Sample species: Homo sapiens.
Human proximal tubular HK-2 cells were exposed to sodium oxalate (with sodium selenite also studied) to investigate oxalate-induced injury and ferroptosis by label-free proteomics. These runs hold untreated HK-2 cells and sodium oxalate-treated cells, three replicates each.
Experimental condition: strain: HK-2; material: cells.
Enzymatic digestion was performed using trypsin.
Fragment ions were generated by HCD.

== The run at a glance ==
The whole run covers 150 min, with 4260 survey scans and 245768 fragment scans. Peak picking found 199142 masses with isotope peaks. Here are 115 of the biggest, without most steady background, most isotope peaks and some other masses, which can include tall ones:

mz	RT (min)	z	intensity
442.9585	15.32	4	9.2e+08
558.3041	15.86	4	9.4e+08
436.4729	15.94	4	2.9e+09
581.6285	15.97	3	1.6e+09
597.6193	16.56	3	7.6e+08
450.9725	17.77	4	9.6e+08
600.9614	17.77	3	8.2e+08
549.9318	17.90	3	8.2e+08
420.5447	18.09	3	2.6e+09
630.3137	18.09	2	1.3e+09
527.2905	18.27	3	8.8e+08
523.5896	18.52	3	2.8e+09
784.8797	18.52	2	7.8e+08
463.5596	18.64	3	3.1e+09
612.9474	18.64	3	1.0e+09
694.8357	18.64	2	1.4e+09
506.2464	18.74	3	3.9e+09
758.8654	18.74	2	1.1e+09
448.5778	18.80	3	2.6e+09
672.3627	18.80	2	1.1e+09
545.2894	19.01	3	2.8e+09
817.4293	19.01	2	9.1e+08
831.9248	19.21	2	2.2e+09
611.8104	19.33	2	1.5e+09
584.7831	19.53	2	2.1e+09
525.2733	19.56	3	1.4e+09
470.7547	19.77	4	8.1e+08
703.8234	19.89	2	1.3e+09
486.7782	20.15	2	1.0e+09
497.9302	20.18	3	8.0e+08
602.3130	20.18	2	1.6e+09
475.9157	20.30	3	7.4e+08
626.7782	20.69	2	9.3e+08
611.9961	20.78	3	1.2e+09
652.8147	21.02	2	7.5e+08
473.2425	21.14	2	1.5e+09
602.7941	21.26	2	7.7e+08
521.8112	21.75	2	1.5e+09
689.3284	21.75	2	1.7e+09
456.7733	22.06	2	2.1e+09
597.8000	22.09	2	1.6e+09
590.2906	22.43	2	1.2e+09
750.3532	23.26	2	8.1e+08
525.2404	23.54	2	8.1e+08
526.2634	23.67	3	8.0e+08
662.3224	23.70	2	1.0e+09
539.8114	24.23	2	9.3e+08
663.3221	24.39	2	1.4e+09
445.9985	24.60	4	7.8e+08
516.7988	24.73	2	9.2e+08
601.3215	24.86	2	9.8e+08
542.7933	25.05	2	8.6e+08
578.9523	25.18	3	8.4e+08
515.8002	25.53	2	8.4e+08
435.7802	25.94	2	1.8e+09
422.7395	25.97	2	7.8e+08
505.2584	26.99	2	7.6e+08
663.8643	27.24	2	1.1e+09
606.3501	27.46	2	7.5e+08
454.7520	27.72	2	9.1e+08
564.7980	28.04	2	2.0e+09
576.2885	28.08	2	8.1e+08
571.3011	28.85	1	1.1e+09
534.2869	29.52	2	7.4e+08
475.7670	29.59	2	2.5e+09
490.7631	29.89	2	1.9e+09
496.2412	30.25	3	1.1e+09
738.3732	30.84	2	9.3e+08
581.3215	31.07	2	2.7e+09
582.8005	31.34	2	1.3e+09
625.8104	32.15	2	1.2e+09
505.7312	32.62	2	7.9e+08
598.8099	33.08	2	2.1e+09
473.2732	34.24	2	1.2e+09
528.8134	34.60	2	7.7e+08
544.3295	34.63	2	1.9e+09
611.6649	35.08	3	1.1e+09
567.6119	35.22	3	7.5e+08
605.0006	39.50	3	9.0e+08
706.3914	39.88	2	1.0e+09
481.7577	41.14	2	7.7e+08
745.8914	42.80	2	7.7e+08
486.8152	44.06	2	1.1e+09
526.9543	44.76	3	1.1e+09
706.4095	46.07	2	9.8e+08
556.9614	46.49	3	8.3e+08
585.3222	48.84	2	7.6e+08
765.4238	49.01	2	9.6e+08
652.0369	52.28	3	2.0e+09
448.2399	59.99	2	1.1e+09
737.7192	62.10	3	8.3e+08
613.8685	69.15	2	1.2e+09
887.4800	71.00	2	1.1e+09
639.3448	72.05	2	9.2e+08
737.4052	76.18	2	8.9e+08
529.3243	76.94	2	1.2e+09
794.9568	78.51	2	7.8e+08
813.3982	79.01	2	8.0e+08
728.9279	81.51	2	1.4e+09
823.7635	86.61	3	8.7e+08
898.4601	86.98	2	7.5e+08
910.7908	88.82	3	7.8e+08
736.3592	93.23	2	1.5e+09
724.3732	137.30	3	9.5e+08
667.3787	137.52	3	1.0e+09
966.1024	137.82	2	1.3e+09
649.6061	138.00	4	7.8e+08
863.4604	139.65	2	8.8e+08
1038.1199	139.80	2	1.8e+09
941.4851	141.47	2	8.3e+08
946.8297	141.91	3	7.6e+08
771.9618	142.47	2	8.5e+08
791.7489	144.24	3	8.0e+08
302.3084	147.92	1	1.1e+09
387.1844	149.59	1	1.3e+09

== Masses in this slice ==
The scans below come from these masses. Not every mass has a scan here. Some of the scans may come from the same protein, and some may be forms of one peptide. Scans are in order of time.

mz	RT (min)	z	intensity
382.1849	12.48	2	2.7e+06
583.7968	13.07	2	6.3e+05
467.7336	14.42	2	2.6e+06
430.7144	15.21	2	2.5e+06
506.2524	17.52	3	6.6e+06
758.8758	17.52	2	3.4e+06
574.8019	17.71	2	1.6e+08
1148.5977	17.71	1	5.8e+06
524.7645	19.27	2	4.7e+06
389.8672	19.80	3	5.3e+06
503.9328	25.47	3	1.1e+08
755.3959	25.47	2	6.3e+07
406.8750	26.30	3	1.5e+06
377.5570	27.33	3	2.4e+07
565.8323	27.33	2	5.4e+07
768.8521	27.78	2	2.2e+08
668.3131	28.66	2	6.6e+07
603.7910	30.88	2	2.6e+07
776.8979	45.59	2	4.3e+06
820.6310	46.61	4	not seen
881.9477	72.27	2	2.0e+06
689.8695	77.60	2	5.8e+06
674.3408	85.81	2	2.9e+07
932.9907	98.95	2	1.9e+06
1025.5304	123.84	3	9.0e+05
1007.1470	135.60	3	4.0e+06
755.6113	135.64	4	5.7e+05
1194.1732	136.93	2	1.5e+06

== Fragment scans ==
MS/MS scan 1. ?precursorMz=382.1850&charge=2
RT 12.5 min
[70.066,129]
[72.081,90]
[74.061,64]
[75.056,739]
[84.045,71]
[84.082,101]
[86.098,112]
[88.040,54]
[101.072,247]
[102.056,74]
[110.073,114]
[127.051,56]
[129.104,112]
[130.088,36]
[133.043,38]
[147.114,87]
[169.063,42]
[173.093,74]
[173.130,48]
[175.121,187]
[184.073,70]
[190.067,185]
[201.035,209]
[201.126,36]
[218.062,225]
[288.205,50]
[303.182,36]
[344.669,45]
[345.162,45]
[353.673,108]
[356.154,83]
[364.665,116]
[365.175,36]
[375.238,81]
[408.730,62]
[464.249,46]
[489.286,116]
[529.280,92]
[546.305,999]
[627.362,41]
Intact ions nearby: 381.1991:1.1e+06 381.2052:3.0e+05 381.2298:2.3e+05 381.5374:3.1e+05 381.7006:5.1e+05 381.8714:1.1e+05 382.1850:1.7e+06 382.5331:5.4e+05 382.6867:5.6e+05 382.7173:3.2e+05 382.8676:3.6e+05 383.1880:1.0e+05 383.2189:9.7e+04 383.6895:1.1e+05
Match: GC(+57.02)GNSLR (confident, 99%)
Annotated peaks: 86.098 [immonium L/I], 133.043 [immonium C(cam)], 173.130 [int(SL-CO)], 175.121 [y1], 190.067 [a2], 201.126 [int(SL)], 218.062 [b2], 288.205 [y2], 344.669 [y6-H2O++], 345.162 [y6-NH3++], 353.673 [y6++], 375.238 [y3], 489.286 [y4], 529.280 [y5-NH3], 546.305 [y5]

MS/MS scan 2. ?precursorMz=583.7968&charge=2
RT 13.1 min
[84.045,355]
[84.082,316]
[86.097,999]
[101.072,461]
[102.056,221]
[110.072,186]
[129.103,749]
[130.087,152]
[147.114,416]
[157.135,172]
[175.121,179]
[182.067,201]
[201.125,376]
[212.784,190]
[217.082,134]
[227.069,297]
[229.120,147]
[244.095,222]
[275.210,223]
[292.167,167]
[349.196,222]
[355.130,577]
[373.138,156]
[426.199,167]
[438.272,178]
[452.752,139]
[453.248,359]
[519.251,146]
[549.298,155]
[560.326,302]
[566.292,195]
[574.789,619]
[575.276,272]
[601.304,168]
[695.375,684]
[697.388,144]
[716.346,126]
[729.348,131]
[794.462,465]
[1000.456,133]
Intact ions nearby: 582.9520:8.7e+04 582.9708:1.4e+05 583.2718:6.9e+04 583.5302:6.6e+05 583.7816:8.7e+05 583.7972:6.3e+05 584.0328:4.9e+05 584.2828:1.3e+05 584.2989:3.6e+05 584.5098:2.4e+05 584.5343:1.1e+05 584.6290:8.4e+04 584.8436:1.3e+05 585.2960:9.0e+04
Match: EDQVEQYKK (confident, 99%)
Annotated peaks: 84.045 [immonium E-H2O], 84.082 [immonium K-NH3], 101.072 [immonium Q], 102.056 [a1], 129.103 [y1-H2O], 130.087 [y1-NH3], 147.114 [y1], 217.082 [a2], 227.069 [b2-H2O], 275.210 [y2], 355.130 [b3-H2O], 373.138 [b3], 438.272 [y3], 452.752 [y7-H2O++], 453.248 [y7-NH3++], 574.789 [precursor-H2O++], 575.276 [precursor-NH3++], 695.375 [y5]

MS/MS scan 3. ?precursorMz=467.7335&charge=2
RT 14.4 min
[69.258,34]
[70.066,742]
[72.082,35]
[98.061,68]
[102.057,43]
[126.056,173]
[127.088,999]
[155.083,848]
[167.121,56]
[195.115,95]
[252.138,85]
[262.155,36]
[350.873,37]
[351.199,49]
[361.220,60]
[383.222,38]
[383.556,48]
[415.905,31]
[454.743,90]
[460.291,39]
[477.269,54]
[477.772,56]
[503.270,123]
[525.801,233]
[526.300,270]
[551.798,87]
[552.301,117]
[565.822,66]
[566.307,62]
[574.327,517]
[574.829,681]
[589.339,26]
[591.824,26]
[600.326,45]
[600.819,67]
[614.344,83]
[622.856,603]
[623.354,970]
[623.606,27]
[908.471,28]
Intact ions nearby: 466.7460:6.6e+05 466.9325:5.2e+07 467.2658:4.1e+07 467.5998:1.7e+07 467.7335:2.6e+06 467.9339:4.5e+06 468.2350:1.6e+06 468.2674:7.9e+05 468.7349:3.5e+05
Match: ESEEVVSR (tentative, 60%)
Annotated peaks: 72.082 [immonium V], 102.057 [a1], 262.155 [y2], 361.220 [y3], 460.291 [y4], 589.339 [y5]

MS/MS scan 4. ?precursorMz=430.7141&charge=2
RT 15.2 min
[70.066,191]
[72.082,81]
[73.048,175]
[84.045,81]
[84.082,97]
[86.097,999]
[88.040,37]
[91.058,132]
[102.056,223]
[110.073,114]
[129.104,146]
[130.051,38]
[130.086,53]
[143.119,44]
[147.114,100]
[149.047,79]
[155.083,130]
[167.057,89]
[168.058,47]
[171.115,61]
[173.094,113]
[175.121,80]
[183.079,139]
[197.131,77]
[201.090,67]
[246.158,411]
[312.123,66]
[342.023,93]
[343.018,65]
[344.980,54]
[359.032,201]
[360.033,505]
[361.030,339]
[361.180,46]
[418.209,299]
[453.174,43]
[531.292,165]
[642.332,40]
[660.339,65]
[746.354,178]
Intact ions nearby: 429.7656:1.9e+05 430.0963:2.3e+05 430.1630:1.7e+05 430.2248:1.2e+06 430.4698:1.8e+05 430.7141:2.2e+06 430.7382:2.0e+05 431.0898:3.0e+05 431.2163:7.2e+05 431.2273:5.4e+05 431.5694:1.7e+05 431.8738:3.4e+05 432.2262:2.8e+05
Match: EAELGDAR (confident, 99%)
Annotated peaks: 84.045 [immonium E-H2O], 86.097 [immonium L/I], 88.040 [immonium D], 102.056 [a1], 143.119 [int(LG-CO)], 171.115 [int(LG)], 173.094 [a2], 175.121 [y1], 183.079 [b2-H2O], 201.090 [b2], 246.158 [y2], 312.123 [b3-H2O], 418.209 [y4], 531.292 [y5], 642.332 [y6-H2O], 660.339 [y6]

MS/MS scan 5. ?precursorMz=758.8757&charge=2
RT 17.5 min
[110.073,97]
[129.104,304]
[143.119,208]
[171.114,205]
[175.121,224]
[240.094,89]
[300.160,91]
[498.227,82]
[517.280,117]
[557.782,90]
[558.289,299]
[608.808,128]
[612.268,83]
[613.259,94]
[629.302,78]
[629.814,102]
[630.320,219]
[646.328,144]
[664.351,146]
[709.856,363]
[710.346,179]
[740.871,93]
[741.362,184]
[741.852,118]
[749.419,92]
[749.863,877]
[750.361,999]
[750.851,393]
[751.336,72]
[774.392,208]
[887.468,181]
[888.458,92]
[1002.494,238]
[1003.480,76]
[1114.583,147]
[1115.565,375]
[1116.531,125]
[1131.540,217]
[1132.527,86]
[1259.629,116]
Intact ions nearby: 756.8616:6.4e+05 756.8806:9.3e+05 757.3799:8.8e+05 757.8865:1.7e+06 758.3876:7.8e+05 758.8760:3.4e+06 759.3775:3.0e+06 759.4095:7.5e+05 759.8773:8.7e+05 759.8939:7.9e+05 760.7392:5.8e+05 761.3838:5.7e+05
Match: QEKEDLQELNDR (confident, 99%)
Annotated peaks: 175.121 [y1], 498.227 [b4-NH3], 517.280 [y4], 612.268 [b5-H2O], 613.259 [b5-NH3], 629.302 [y5-NH3], 630.320 [y10++], 646.328 [y5], 749.863 [precursor-H2O++], 750.361 [precursor-NH3++], 774.392 [y6], 887.468 [y7], 1002.494 [y8], 1131.540 [y9], 1259.629 [y10]

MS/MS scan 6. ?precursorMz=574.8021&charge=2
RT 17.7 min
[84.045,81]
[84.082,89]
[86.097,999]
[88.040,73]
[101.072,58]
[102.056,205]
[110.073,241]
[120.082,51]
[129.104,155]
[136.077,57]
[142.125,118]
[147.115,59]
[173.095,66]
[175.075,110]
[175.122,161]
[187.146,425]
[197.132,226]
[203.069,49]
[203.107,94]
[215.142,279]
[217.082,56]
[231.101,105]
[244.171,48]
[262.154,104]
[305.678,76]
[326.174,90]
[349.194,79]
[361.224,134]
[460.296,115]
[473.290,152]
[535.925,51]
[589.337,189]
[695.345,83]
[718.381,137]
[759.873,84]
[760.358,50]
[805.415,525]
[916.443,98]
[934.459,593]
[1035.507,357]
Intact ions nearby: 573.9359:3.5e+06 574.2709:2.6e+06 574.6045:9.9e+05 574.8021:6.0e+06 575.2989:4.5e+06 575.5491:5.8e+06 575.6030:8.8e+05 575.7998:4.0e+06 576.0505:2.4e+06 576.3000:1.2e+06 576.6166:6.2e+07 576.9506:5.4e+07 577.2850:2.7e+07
Match: ITESEEVVSR (confident, 99%)
Annotated peaks: 84.045 [immonium E-H2O], 86.097 [immonium L/I], 102.056 [immonium E], 175.122 [y1], 187.146 [a2], 197.132 [b2-H2O], 215.142 [b2], 217.082 [int(ES)], 231.101 [int(TE)], 262.154 [y2], 326.174 [b3-H2O], 361.224 [y3], 460.296 [y4], 589.337 [y5], 718.381 [y6], 805.415 [y7], 916.443 [y8-H2O], 934.459 [y8], 1035.507 [y9]

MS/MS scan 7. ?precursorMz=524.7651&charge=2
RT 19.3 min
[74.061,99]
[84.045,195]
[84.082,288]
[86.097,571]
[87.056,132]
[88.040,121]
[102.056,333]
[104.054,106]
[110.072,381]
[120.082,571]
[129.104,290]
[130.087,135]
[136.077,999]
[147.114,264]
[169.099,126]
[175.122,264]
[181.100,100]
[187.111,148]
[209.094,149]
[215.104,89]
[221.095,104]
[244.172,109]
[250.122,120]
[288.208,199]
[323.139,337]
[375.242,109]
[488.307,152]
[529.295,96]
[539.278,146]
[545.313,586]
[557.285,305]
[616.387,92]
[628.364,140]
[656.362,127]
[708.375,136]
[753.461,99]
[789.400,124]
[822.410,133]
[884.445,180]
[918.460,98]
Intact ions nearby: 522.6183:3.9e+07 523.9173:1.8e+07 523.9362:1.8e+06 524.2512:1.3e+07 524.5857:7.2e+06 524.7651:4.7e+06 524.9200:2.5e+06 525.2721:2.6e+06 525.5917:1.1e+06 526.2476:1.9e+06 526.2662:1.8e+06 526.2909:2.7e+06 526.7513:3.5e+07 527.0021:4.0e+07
Match: EPNYGAEIR (confident, 99%)
Annotated peaks: 84.045 [immonium E-H2O], 86.097 [immonium L/I], 87.056 [immonium N], 102.056 [a1], 136.077 [immonium Y], 175.122 [y1], 209.094 [b2-H2O], 221.095 [int(YG)], 288.208 [y2], 323.139 [b3-H2O], 545.313 [y5], 708.375 [y6]

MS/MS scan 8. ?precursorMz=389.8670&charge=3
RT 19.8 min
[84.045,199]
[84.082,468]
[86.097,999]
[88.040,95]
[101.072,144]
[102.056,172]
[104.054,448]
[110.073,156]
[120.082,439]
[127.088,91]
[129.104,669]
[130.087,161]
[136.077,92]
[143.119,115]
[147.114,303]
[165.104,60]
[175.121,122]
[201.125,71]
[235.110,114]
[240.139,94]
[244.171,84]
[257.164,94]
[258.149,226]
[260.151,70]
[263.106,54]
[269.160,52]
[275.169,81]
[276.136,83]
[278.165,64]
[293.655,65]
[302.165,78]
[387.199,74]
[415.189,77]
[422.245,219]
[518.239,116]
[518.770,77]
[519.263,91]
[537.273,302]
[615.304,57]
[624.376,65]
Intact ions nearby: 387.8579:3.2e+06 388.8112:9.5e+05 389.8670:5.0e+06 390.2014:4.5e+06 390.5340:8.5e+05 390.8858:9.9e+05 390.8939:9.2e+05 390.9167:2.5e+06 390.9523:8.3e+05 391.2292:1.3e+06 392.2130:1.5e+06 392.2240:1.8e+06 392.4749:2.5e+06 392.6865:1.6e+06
Match: MKEELDFQK (confident, 99%)
Annotated peaks: 84.045 [immonium E-H2O], 84.082 [immonium K-NH3], 86.097 [immonium L/I], 88.040 [immonium D], 101.072 [immonium Q], 102.056 [immonium E], 104.054 [immonium M], 120.082 [immonium F], 129.104 [y1-H2O], 130.087 [y1-NH3], 147.114 [y1], 235.110 [int(DF-CO)], 257.164 [y2-H2O], 258.149 [y2-NH3], 260.151 [b2], 263.106 [int(DF)], 276.136 [int(FQ)], 422.245 [y3], 518.239 [b4], 518.770 [y8++], 519.263 [y4-H2O], 537.273 [y4]

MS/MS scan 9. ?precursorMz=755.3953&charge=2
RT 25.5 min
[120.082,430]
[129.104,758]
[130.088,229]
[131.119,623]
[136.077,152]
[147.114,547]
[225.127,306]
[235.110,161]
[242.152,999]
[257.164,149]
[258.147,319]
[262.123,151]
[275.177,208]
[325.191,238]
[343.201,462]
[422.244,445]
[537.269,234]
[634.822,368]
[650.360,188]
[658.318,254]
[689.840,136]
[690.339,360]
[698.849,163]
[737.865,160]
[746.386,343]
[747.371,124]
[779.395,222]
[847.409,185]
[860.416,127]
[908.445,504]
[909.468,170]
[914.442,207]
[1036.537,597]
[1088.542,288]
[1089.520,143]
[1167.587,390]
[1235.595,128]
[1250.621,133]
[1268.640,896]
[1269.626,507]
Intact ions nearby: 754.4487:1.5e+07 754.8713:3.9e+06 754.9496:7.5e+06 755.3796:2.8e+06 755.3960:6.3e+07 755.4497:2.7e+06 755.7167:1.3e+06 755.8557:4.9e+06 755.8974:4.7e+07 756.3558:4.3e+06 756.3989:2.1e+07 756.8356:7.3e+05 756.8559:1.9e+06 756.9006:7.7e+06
Compared with scan 8, the neutral mass is about 342.20 Da heavier. The peaks in common include that scan's y1, y3 and y4. Shifted by that mass: that scan's b4 to 860.416 (b7 here).
Match: LQTMKEELDFQK (confident, 99%)
Annotated peaks: 120.082 [immonium F], 129.104 [y1-H2O], 130.088 [y1-NH3], 147.114 [y1], 225.127 [b2-NH3], 242.152 [b2], 257.164 [y2-H2O], 258.147 [y2-NH3], 275.177 [y2], 325.191 [b3-H2O], 343.201 [b3], 422.244 [y3], 537.269 [y4], 634.822 [y10++], 650.360 [y5], 689.840 [y11-H2O++], 690.339 [y11-NH3++], 698.849 [y11++], 746.386 [precursor-H2O++], 779.395 [y6], 860.416 [b7], 908.445 [y7], 1036.537 [y8], 1088.542 [b9], 1167.587 [y9], 1235.595 [b10], 1250.621 [y10-H2O], 1268.640 [y10]

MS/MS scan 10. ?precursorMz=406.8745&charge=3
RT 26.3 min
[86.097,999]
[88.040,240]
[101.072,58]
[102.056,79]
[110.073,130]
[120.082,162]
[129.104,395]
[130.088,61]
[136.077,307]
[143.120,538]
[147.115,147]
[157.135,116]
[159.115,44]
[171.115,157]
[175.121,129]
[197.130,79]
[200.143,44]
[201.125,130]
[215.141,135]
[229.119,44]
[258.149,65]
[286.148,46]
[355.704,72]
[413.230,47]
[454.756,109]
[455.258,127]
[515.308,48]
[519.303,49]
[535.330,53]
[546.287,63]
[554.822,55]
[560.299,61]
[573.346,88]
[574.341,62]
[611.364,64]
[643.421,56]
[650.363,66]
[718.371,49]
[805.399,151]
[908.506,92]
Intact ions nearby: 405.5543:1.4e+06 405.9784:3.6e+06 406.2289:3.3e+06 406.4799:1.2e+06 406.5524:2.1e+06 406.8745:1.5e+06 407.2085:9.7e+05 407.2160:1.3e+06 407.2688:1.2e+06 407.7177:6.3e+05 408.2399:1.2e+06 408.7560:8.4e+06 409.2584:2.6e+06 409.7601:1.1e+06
Match: none found

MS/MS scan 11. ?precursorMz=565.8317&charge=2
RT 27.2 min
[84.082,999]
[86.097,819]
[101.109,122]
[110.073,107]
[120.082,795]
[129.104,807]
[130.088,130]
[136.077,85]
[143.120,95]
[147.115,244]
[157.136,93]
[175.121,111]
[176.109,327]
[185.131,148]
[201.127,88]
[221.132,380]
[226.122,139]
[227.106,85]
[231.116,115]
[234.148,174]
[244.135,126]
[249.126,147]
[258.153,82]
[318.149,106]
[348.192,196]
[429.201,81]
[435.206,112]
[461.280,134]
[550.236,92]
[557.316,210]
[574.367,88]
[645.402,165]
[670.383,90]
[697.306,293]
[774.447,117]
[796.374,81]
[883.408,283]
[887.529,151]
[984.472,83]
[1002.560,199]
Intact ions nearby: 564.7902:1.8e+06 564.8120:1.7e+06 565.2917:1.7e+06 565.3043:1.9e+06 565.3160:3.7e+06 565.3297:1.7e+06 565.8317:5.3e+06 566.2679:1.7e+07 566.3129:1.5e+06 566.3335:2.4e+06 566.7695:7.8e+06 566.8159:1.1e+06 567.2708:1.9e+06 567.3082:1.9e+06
Match: KDLEALLNSK (confident, 99%)
Annotated peaks: 84.082 [immonium K-NH3], 86.097 [immonium L/I], 101.109 [a1], 129.104 [y1-H2O], 130.088 [y1-NH3], 147.115 [y1], 226.122 [b2-H2O], 227.106 [b2-NH3], 234.148 [y2], 244.135 [b2], 348.192 [y3], 429.201 [int(DLEA)], 461.280 [y4], 557.316 [precursor-NH3++], 574.367 [y5], 645.402 [y6], 670.383 [b6], 774.447 [y7], 887.529 [y8], 1002.560 [y9]

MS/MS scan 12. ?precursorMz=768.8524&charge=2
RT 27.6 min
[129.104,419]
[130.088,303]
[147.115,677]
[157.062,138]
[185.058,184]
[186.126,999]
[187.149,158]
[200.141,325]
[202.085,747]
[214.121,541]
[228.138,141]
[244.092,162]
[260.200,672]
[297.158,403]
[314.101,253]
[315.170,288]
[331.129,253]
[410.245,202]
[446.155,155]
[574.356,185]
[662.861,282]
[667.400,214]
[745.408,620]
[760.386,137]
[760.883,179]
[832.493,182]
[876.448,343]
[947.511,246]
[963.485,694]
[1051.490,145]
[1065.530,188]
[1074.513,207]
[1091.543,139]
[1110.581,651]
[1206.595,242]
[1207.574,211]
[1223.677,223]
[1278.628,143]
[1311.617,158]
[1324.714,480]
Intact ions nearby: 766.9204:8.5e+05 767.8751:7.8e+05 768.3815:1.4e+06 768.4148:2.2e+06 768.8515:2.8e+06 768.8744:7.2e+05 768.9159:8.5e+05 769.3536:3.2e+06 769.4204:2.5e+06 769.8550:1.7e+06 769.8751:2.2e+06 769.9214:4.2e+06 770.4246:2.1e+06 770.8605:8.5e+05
Match: SNEDQSMGNWQIK (confident, 99%)
Annotated peaks: 129.104 [y1-H2O], 130.088 [y1-NH3], 147.115 [y1], 185.058 [b2-NH3], 202.085 [b2], 260.200 [y2], 314.101 [b3-NH3], 331.129 [b3], 446.155 [b4], 745.408 [y6], 876.448 [y7], 963.485 [y8], 1074.513 [y9-NH3], 1091.543 [y9]

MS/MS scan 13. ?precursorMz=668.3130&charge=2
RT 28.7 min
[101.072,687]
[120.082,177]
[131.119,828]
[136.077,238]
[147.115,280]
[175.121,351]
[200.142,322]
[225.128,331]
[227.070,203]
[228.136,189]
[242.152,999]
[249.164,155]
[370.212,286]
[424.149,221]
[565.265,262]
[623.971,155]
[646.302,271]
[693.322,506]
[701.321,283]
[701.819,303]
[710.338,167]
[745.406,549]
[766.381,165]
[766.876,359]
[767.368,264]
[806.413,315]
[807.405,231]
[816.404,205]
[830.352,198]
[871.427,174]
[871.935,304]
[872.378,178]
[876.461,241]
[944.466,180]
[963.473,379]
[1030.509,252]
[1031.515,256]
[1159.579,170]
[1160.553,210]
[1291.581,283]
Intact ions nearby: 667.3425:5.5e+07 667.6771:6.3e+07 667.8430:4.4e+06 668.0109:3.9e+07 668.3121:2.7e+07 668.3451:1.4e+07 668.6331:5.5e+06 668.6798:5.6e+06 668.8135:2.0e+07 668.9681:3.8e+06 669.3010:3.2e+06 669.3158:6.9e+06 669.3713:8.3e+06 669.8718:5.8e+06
Against scan 12, the neutral mass is about 201.08 Da lighter. Recurring here: scan 12's y1, y6 and y8.
Match: EDQSMGNWQIK (tentative, 60%)
Annotated peaks: 101.072 [immonium Q], 147.115 [y1], 227.070 [b2-H2O], 745.406 [y6], 963.473 [y8]

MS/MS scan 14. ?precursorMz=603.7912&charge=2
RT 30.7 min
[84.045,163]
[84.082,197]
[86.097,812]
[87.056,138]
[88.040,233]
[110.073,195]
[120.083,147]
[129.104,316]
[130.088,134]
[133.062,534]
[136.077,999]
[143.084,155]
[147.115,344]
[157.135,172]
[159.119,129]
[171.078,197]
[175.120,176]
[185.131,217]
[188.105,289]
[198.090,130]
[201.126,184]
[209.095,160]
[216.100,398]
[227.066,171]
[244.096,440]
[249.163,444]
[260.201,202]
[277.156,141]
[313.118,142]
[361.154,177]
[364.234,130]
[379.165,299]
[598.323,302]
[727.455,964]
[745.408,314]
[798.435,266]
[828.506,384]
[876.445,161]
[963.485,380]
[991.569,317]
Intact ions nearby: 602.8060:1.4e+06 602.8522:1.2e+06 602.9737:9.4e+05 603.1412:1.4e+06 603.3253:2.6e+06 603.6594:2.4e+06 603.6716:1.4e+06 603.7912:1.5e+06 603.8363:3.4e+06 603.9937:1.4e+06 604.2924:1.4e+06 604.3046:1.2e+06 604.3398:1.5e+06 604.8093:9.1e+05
Compared with scan 12, this peptide measures about 330.12 Da lighter. Recurring here: that scan's y1, y2, y6, y7 and y8.
Match: DQSMGNWQIK (confident, 99%)
Annotated peaks: 84.045 [immonium Q-NH3], 84.082 [immonium K-NH3], 86.097 [immonium L/I], 87.056 [immonium N], 88.040 [a1], 129.104 [y1-H2O], 130.088 [y1-NH3], 147.115 [y1], 216.100 [a2], 227.066 [b2-NH3], 244.096 [b2], 260.201 [y2], 313.118 [b3-H2O], 745.408 [y6], 876.445 [y7], 963.485 [y8]

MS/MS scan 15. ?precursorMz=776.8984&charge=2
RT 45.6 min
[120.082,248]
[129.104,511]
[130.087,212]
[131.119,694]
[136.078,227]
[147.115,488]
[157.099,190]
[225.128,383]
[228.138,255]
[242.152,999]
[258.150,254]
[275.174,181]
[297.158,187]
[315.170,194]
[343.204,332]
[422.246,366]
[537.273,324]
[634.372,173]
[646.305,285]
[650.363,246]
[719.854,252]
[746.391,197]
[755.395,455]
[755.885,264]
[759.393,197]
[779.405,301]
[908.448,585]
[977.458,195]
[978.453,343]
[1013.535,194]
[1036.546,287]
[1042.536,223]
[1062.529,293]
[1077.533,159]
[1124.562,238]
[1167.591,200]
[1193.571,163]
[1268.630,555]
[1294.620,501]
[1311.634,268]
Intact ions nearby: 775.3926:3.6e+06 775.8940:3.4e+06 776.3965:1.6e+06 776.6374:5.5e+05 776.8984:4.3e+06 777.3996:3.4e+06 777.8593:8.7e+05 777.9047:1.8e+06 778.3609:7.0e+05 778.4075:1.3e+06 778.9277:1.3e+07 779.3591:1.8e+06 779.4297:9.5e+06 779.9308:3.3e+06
Match: no peptide assigned

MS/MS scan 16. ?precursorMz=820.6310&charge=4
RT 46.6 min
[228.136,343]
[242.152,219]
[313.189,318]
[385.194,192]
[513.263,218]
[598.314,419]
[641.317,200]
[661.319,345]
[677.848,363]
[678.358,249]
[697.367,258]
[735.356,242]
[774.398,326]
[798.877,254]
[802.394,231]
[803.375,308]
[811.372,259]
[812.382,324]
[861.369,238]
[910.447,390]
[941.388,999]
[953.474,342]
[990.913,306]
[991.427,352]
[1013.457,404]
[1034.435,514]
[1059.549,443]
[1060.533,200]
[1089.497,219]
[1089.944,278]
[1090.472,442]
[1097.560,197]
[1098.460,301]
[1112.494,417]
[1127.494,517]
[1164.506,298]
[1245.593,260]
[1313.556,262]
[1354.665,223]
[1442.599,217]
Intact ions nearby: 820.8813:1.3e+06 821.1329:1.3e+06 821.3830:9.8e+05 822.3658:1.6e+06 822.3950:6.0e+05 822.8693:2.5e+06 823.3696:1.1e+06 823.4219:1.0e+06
Match: QLAPGMVQQMQSVC(+57.02)SDC(+57.02)NGEGEVINEKDR (fairly confident, 90%)
Annotated peaks: 242.152 [b2], 313.189 [b3], 661.319 [y5], 697.367 [b7], 774.398 [y6], 861.369 [y15++], 941.388 [y16++], 953.474 [b9], 990.913 [y17++], 1013.457 [y27+++], 1034.435 [y18++], 1059.549 [y9], 1089.944 [y19-NH3++], 1098.460 [y19++], 1245.593 [y11]

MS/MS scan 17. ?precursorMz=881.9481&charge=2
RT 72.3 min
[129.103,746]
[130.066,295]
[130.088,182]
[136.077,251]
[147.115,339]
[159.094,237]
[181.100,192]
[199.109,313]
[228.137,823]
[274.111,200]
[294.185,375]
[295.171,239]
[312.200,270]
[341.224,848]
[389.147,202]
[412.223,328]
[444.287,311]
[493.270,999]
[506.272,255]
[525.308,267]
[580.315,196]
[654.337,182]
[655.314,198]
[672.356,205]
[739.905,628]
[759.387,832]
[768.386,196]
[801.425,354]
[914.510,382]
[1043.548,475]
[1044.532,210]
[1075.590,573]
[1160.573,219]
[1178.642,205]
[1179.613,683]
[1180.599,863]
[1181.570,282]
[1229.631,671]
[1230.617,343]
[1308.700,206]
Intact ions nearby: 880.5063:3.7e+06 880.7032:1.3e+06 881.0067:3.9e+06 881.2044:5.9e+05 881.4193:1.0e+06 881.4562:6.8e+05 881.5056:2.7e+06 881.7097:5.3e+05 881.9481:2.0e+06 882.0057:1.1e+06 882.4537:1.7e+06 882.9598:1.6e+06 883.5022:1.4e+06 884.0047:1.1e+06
Match: FSEGLWEIENNPTVK (confident, 99%)
Annotated peaks: 129.103 [y1-H2O], 130.088 [y1-NH3], 147.115 [y1], 159.094 [immonium W], 412.223 [int(NPTV)], 444.287 [y4], 801.425 [y7], 914.510 [y8], 1043.548 [y9], 1229.631 [y10]

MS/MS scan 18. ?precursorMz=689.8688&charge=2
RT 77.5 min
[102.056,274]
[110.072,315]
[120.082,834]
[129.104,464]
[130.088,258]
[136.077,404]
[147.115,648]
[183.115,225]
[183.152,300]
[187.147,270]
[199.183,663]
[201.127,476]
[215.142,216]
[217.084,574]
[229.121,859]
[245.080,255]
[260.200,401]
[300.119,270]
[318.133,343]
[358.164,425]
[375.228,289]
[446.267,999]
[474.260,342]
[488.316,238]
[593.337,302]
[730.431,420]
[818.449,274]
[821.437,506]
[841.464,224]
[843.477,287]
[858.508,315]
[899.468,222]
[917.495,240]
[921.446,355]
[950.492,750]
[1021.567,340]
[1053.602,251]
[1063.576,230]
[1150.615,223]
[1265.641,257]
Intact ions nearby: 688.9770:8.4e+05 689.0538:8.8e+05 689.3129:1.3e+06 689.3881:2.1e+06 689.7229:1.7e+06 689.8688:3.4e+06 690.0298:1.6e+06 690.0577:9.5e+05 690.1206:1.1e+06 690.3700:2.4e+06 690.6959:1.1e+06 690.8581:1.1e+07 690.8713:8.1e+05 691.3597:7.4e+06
Match: LDEYQELLDIK (confident, 99%)
Annotated peaks: 102.056 [immonium E], 129.104 [y1-H2O], 130.088 [y1-NH3], 136.077 [immonium Y], 147.115 [y1], 201.127 [a2], 229.121 [b2], 260.200 [y2], 358.164 [b3], 375.228 [y3], 488.316 [y4], 858.508 [y7], 1021.567 [y8], 1150.615 [y9], 1265.641 [y10]

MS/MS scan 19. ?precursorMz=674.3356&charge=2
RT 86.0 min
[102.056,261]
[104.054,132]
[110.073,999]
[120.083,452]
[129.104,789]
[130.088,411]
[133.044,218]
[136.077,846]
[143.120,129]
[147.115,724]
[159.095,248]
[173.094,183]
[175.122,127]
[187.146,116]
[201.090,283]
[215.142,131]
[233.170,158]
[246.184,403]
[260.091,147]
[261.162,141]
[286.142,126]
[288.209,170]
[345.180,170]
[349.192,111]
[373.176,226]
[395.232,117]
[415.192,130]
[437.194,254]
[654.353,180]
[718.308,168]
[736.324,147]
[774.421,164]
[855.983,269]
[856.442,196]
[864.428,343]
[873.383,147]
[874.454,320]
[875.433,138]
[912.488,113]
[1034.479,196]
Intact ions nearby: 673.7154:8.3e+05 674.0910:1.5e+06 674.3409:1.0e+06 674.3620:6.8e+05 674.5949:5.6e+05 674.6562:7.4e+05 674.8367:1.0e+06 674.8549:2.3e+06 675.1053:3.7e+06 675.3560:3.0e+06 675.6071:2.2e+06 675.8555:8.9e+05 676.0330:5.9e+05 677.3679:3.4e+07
Match: EALC(+57.02)GFQFTFK (confident, 99%)
Annotated peaks: 102.056 [a1], 120.083 [immonium F], 129.104 [y1-H2O], 130.088 [y1-NH3], 133.044 [immonium C(cam)], 147.115 [y1], 173.094 [a2], 201.090 [b2], 395.232 [y3], 856.442 [y7-H2O], 874.454 [y7], 1034.479 [y8]

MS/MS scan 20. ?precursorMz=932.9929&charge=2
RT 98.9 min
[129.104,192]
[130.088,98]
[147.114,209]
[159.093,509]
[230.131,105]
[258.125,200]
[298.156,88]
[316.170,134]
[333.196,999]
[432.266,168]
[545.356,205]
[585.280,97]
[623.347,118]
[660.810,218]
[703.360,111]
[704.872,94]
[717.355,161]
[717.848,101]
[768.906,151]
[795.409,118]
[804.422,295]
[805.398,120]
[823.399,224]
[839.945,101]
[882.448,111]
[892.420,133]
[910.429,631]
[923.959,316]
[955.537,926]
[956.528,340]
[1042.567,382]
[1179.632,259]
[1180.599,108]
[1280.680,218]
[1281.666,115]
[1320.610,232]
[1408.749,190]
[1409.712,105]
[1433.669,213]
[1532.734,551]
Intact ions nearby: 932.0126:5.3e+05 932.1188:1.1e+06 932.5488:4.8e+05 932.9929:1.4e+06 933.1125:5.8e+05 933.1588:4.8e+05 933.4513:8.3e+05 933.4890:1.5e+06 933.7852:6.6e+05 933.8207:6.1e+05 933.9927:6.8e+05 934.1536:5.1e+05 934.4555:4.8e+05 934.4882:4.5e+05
Match: WAAGAGATHSPPTDLVWK (fairly confident, 90%)
Annotated peaks: 129.104 [y1-H2O], 130.088 [y1-NH3], 147.114 [y1], 159.093 [immonium W], 230.131 [a2], 258.125 [b2], 316.170 [y2-NH3], 333.196 [y2], 432.266 [y3], 545.356 [y4], 585.280 [b7], 623.347 [int(PPTDLV)], 660.810 [b14++], 704.872 [y13++], 717.355 [b15++], 768.906 [y15++], 795.409 [y16-H2O++], 804.422 [y16++], 823.399 [b9], 839.945 [y17++], 892.420 [b10-H2O], 910.429 [b10], 955.537 [y8], 1042.567 [y9], 1179.632 [y10], 1280.680 [y11], 1320.610 [b14], 1408.749 [y13]

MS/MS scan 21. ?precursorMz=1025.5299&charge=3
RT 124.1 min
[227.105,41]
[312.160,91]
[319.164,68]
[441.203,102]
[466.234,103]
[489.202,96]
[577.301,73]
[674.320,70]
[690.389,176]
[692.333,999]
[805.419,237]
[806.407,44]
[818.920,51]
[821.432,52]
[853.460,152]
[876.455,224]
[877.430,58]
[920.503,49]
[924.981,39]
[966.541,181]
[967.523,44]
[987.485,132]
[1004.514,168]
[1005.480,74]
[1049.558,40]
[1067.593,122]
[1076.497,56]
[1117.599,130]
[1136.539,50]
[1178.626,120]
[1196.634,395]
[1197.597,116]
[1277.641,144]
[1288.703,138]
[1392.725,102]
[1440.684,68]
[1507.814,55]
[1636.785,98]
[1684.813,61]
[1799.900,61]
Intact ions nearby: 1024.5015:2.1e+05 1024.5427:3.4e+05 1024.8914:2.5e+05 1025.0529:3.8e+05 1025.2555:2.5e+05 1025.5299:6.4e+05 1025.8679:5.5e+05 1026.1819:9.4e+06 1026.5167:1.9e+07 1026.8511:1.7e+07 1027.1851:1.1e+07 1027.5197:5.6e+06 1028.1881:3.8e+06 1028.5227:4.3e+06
Match: EVAGTLSPHVETTFSTEPTGLVLSTVMDR (tentative, 60%)
Annotated peaks: 821.432 [y7], 920.503 [y8], 1288.703 [y12]

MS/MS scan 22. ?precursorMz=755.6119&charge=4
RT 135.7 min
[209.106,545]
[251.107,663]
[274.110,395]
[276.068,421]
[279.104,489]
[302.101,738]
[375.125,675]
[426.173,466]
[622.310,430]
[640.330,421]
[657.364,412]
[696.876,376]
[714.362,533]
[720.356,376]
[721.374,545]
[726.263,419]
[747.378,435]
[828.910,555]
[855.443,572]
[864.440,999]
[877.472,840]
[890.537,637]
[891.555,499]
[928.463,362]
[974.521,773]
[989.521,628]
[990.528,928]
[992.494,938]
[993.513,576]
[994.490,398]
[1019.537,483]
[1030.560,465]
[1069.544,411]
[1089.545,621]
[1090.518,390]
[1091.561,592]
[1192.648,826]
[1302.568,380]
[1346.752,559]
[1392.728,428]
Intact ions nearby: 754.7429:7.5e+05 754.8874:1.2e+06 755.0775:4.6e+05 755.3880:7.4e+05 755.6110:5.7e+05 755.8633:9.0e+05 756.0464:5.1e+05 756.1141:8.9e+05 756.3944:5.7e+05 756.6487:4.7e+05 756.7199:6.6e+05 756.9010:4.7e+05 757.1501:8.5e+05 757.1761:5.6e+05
Match: C(+57.02)DVMYGIEDTQDTVSLTVDGVVFHYR (fairly confident, 90%)
Annotated peaks: 276.068 [b2], 622.310 [y4], 696.876 [y12++], 721.374 [y5], 726.263 [b6], 877.472 [y7], 992.494 [y8], 1091.561 [y9], 1392.728 [y12]

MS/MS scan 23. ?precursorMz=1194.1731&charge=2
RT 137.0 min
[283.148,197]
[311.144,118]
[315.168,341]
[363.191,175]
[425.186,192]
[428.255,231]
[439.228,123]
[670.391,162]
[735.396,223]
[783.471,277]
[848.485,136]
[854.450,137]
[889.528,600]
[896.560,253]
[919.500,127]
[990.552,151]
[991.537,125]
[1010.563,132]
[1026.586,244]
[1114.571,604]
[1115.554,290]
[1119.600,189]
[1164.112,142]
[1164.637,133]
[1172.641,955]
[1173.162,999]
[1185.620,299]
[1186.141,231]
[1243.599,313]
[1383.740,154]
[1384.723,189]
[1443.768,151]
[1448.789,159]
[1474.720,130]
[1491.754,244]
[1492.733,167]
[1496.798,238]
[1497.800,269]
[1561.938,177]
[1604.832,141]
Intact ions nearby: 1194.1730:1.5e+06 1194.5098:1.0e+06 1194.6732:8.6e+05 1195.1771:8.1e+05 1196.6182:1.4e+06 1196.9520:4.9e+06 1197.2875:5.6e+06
Match: LKDLEALLNSK(+43.01)EAALSTALSEK (tentative, 40%)
Annotated peaks: 315.168 [int(LNS)], 363.191 [y3], 428.255 [int(LLNS)], 670.391 [b6], 735.396 [y7], 783.471 [b7], 848.485 [y8], 896.560 [b8], 919.500 [y9], 990.552 [y10], 1119.600 [y11], 1474.720 [y14-NH3], 1491.754 [y14], 1604.832 [y15]

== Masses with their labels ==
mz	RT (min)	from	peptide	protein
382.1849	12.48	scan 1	GC(+57.02)GNSLR	LMNA
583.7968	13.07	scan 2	EDQVEQYKK	LMNA
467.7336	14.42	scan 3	ESEEVVSR (uncertain)	LMNA, if the peptide is right
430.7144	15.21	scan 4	EAELGDAR	LMNA
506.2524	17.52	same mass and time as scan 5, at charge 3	QEKEDLQELNDR	LMNA
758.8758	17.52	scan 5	QEKEDLQELNDR	LMNA
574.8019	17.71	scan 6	ITESEEVVSR	LMNA
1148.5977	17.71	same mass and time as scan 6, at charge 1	ITESEEVVSR	LMNA
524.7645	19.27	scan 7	EPNYGAEIR	VCAN
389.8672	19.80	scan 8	MKEELDFQK	LMNA
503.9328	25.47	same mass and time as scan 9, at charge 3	LQTMKEELDFQK	LMNA
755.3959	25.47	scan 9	LQTMKEELDFQK	LMNA
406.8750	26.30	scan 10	unassigned	-
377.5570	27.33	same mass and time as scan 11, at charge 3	KDLEALLNSK	LMNA
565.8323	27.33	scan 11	KDLEALLNSK	LMNA
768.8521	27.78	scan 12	SNEDQSMGNWQIK	LMNA
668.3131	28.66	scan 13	EDQSMGNWQIK (uncertain)	LMNA, if the peptide is right
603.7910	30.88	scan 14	DQSMGNWQIK	LMNA
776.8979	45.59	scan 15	unassigned	-
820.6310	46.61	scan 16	QLAPGMVQQMQSVC(+57.02)SDC(+57.02)NGEGEVINEKDR	DNAJA2
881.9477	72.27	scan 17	FSEGLWEIENNPTVK	HDGF
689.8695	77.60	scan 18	LDEYQELLDIK	LMNA
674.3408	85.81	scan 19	EALC(+57.02)GFQFTFK	DNAJA2
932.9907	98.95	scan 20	WAAGAGATHSPPTDLVWK	LMNA
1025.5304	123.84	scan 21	EVAGTLSPHVETTFSTEPTGLVLSTVMDR (uncertain)	VCAN, if the peptide is right
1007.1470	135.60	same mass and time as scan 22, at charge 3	C(+57.02)DVMYGIEDTQDTVSLTVDGVVFHYR	VCAN
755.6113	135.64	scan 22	C(+57.02)DVMYGIEDTQDTVSLTVDGVVFHYR	VCAN
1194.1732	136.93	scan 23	LKDLEALLNSK(+43.01)EAALSTALSEK (only a guess)	LMNA, if the peptide is right

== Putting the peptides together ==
- Scans 1, 2, 4, 5, 6, 8, 9, 11, 12, 14, 18 and 20: 12 peptides of Prelamin-A/C (LMNA, P02545). These scans cover residues 30-41, 63-72, 82-89, 135-144, 197-208, 253-261, 356-366, 458-470, 498-515 and 521-527 of its 664 residues. Scans 3, 13 and 23 may belong here too.
- Scans 7 and 22: 2 peptides of Versican core protein (VCAN, P13611). These scans cover residues 130-155 and 1914-1922 of its 3396 residues. Scan 21 may belong here too.
- Scans 16 and 19: 2 peptides of DnaJ homolog subfamily A member 2 (DNAJA2, O60884). These scans cover residues 173-201 and 277-287 of its 412 residues.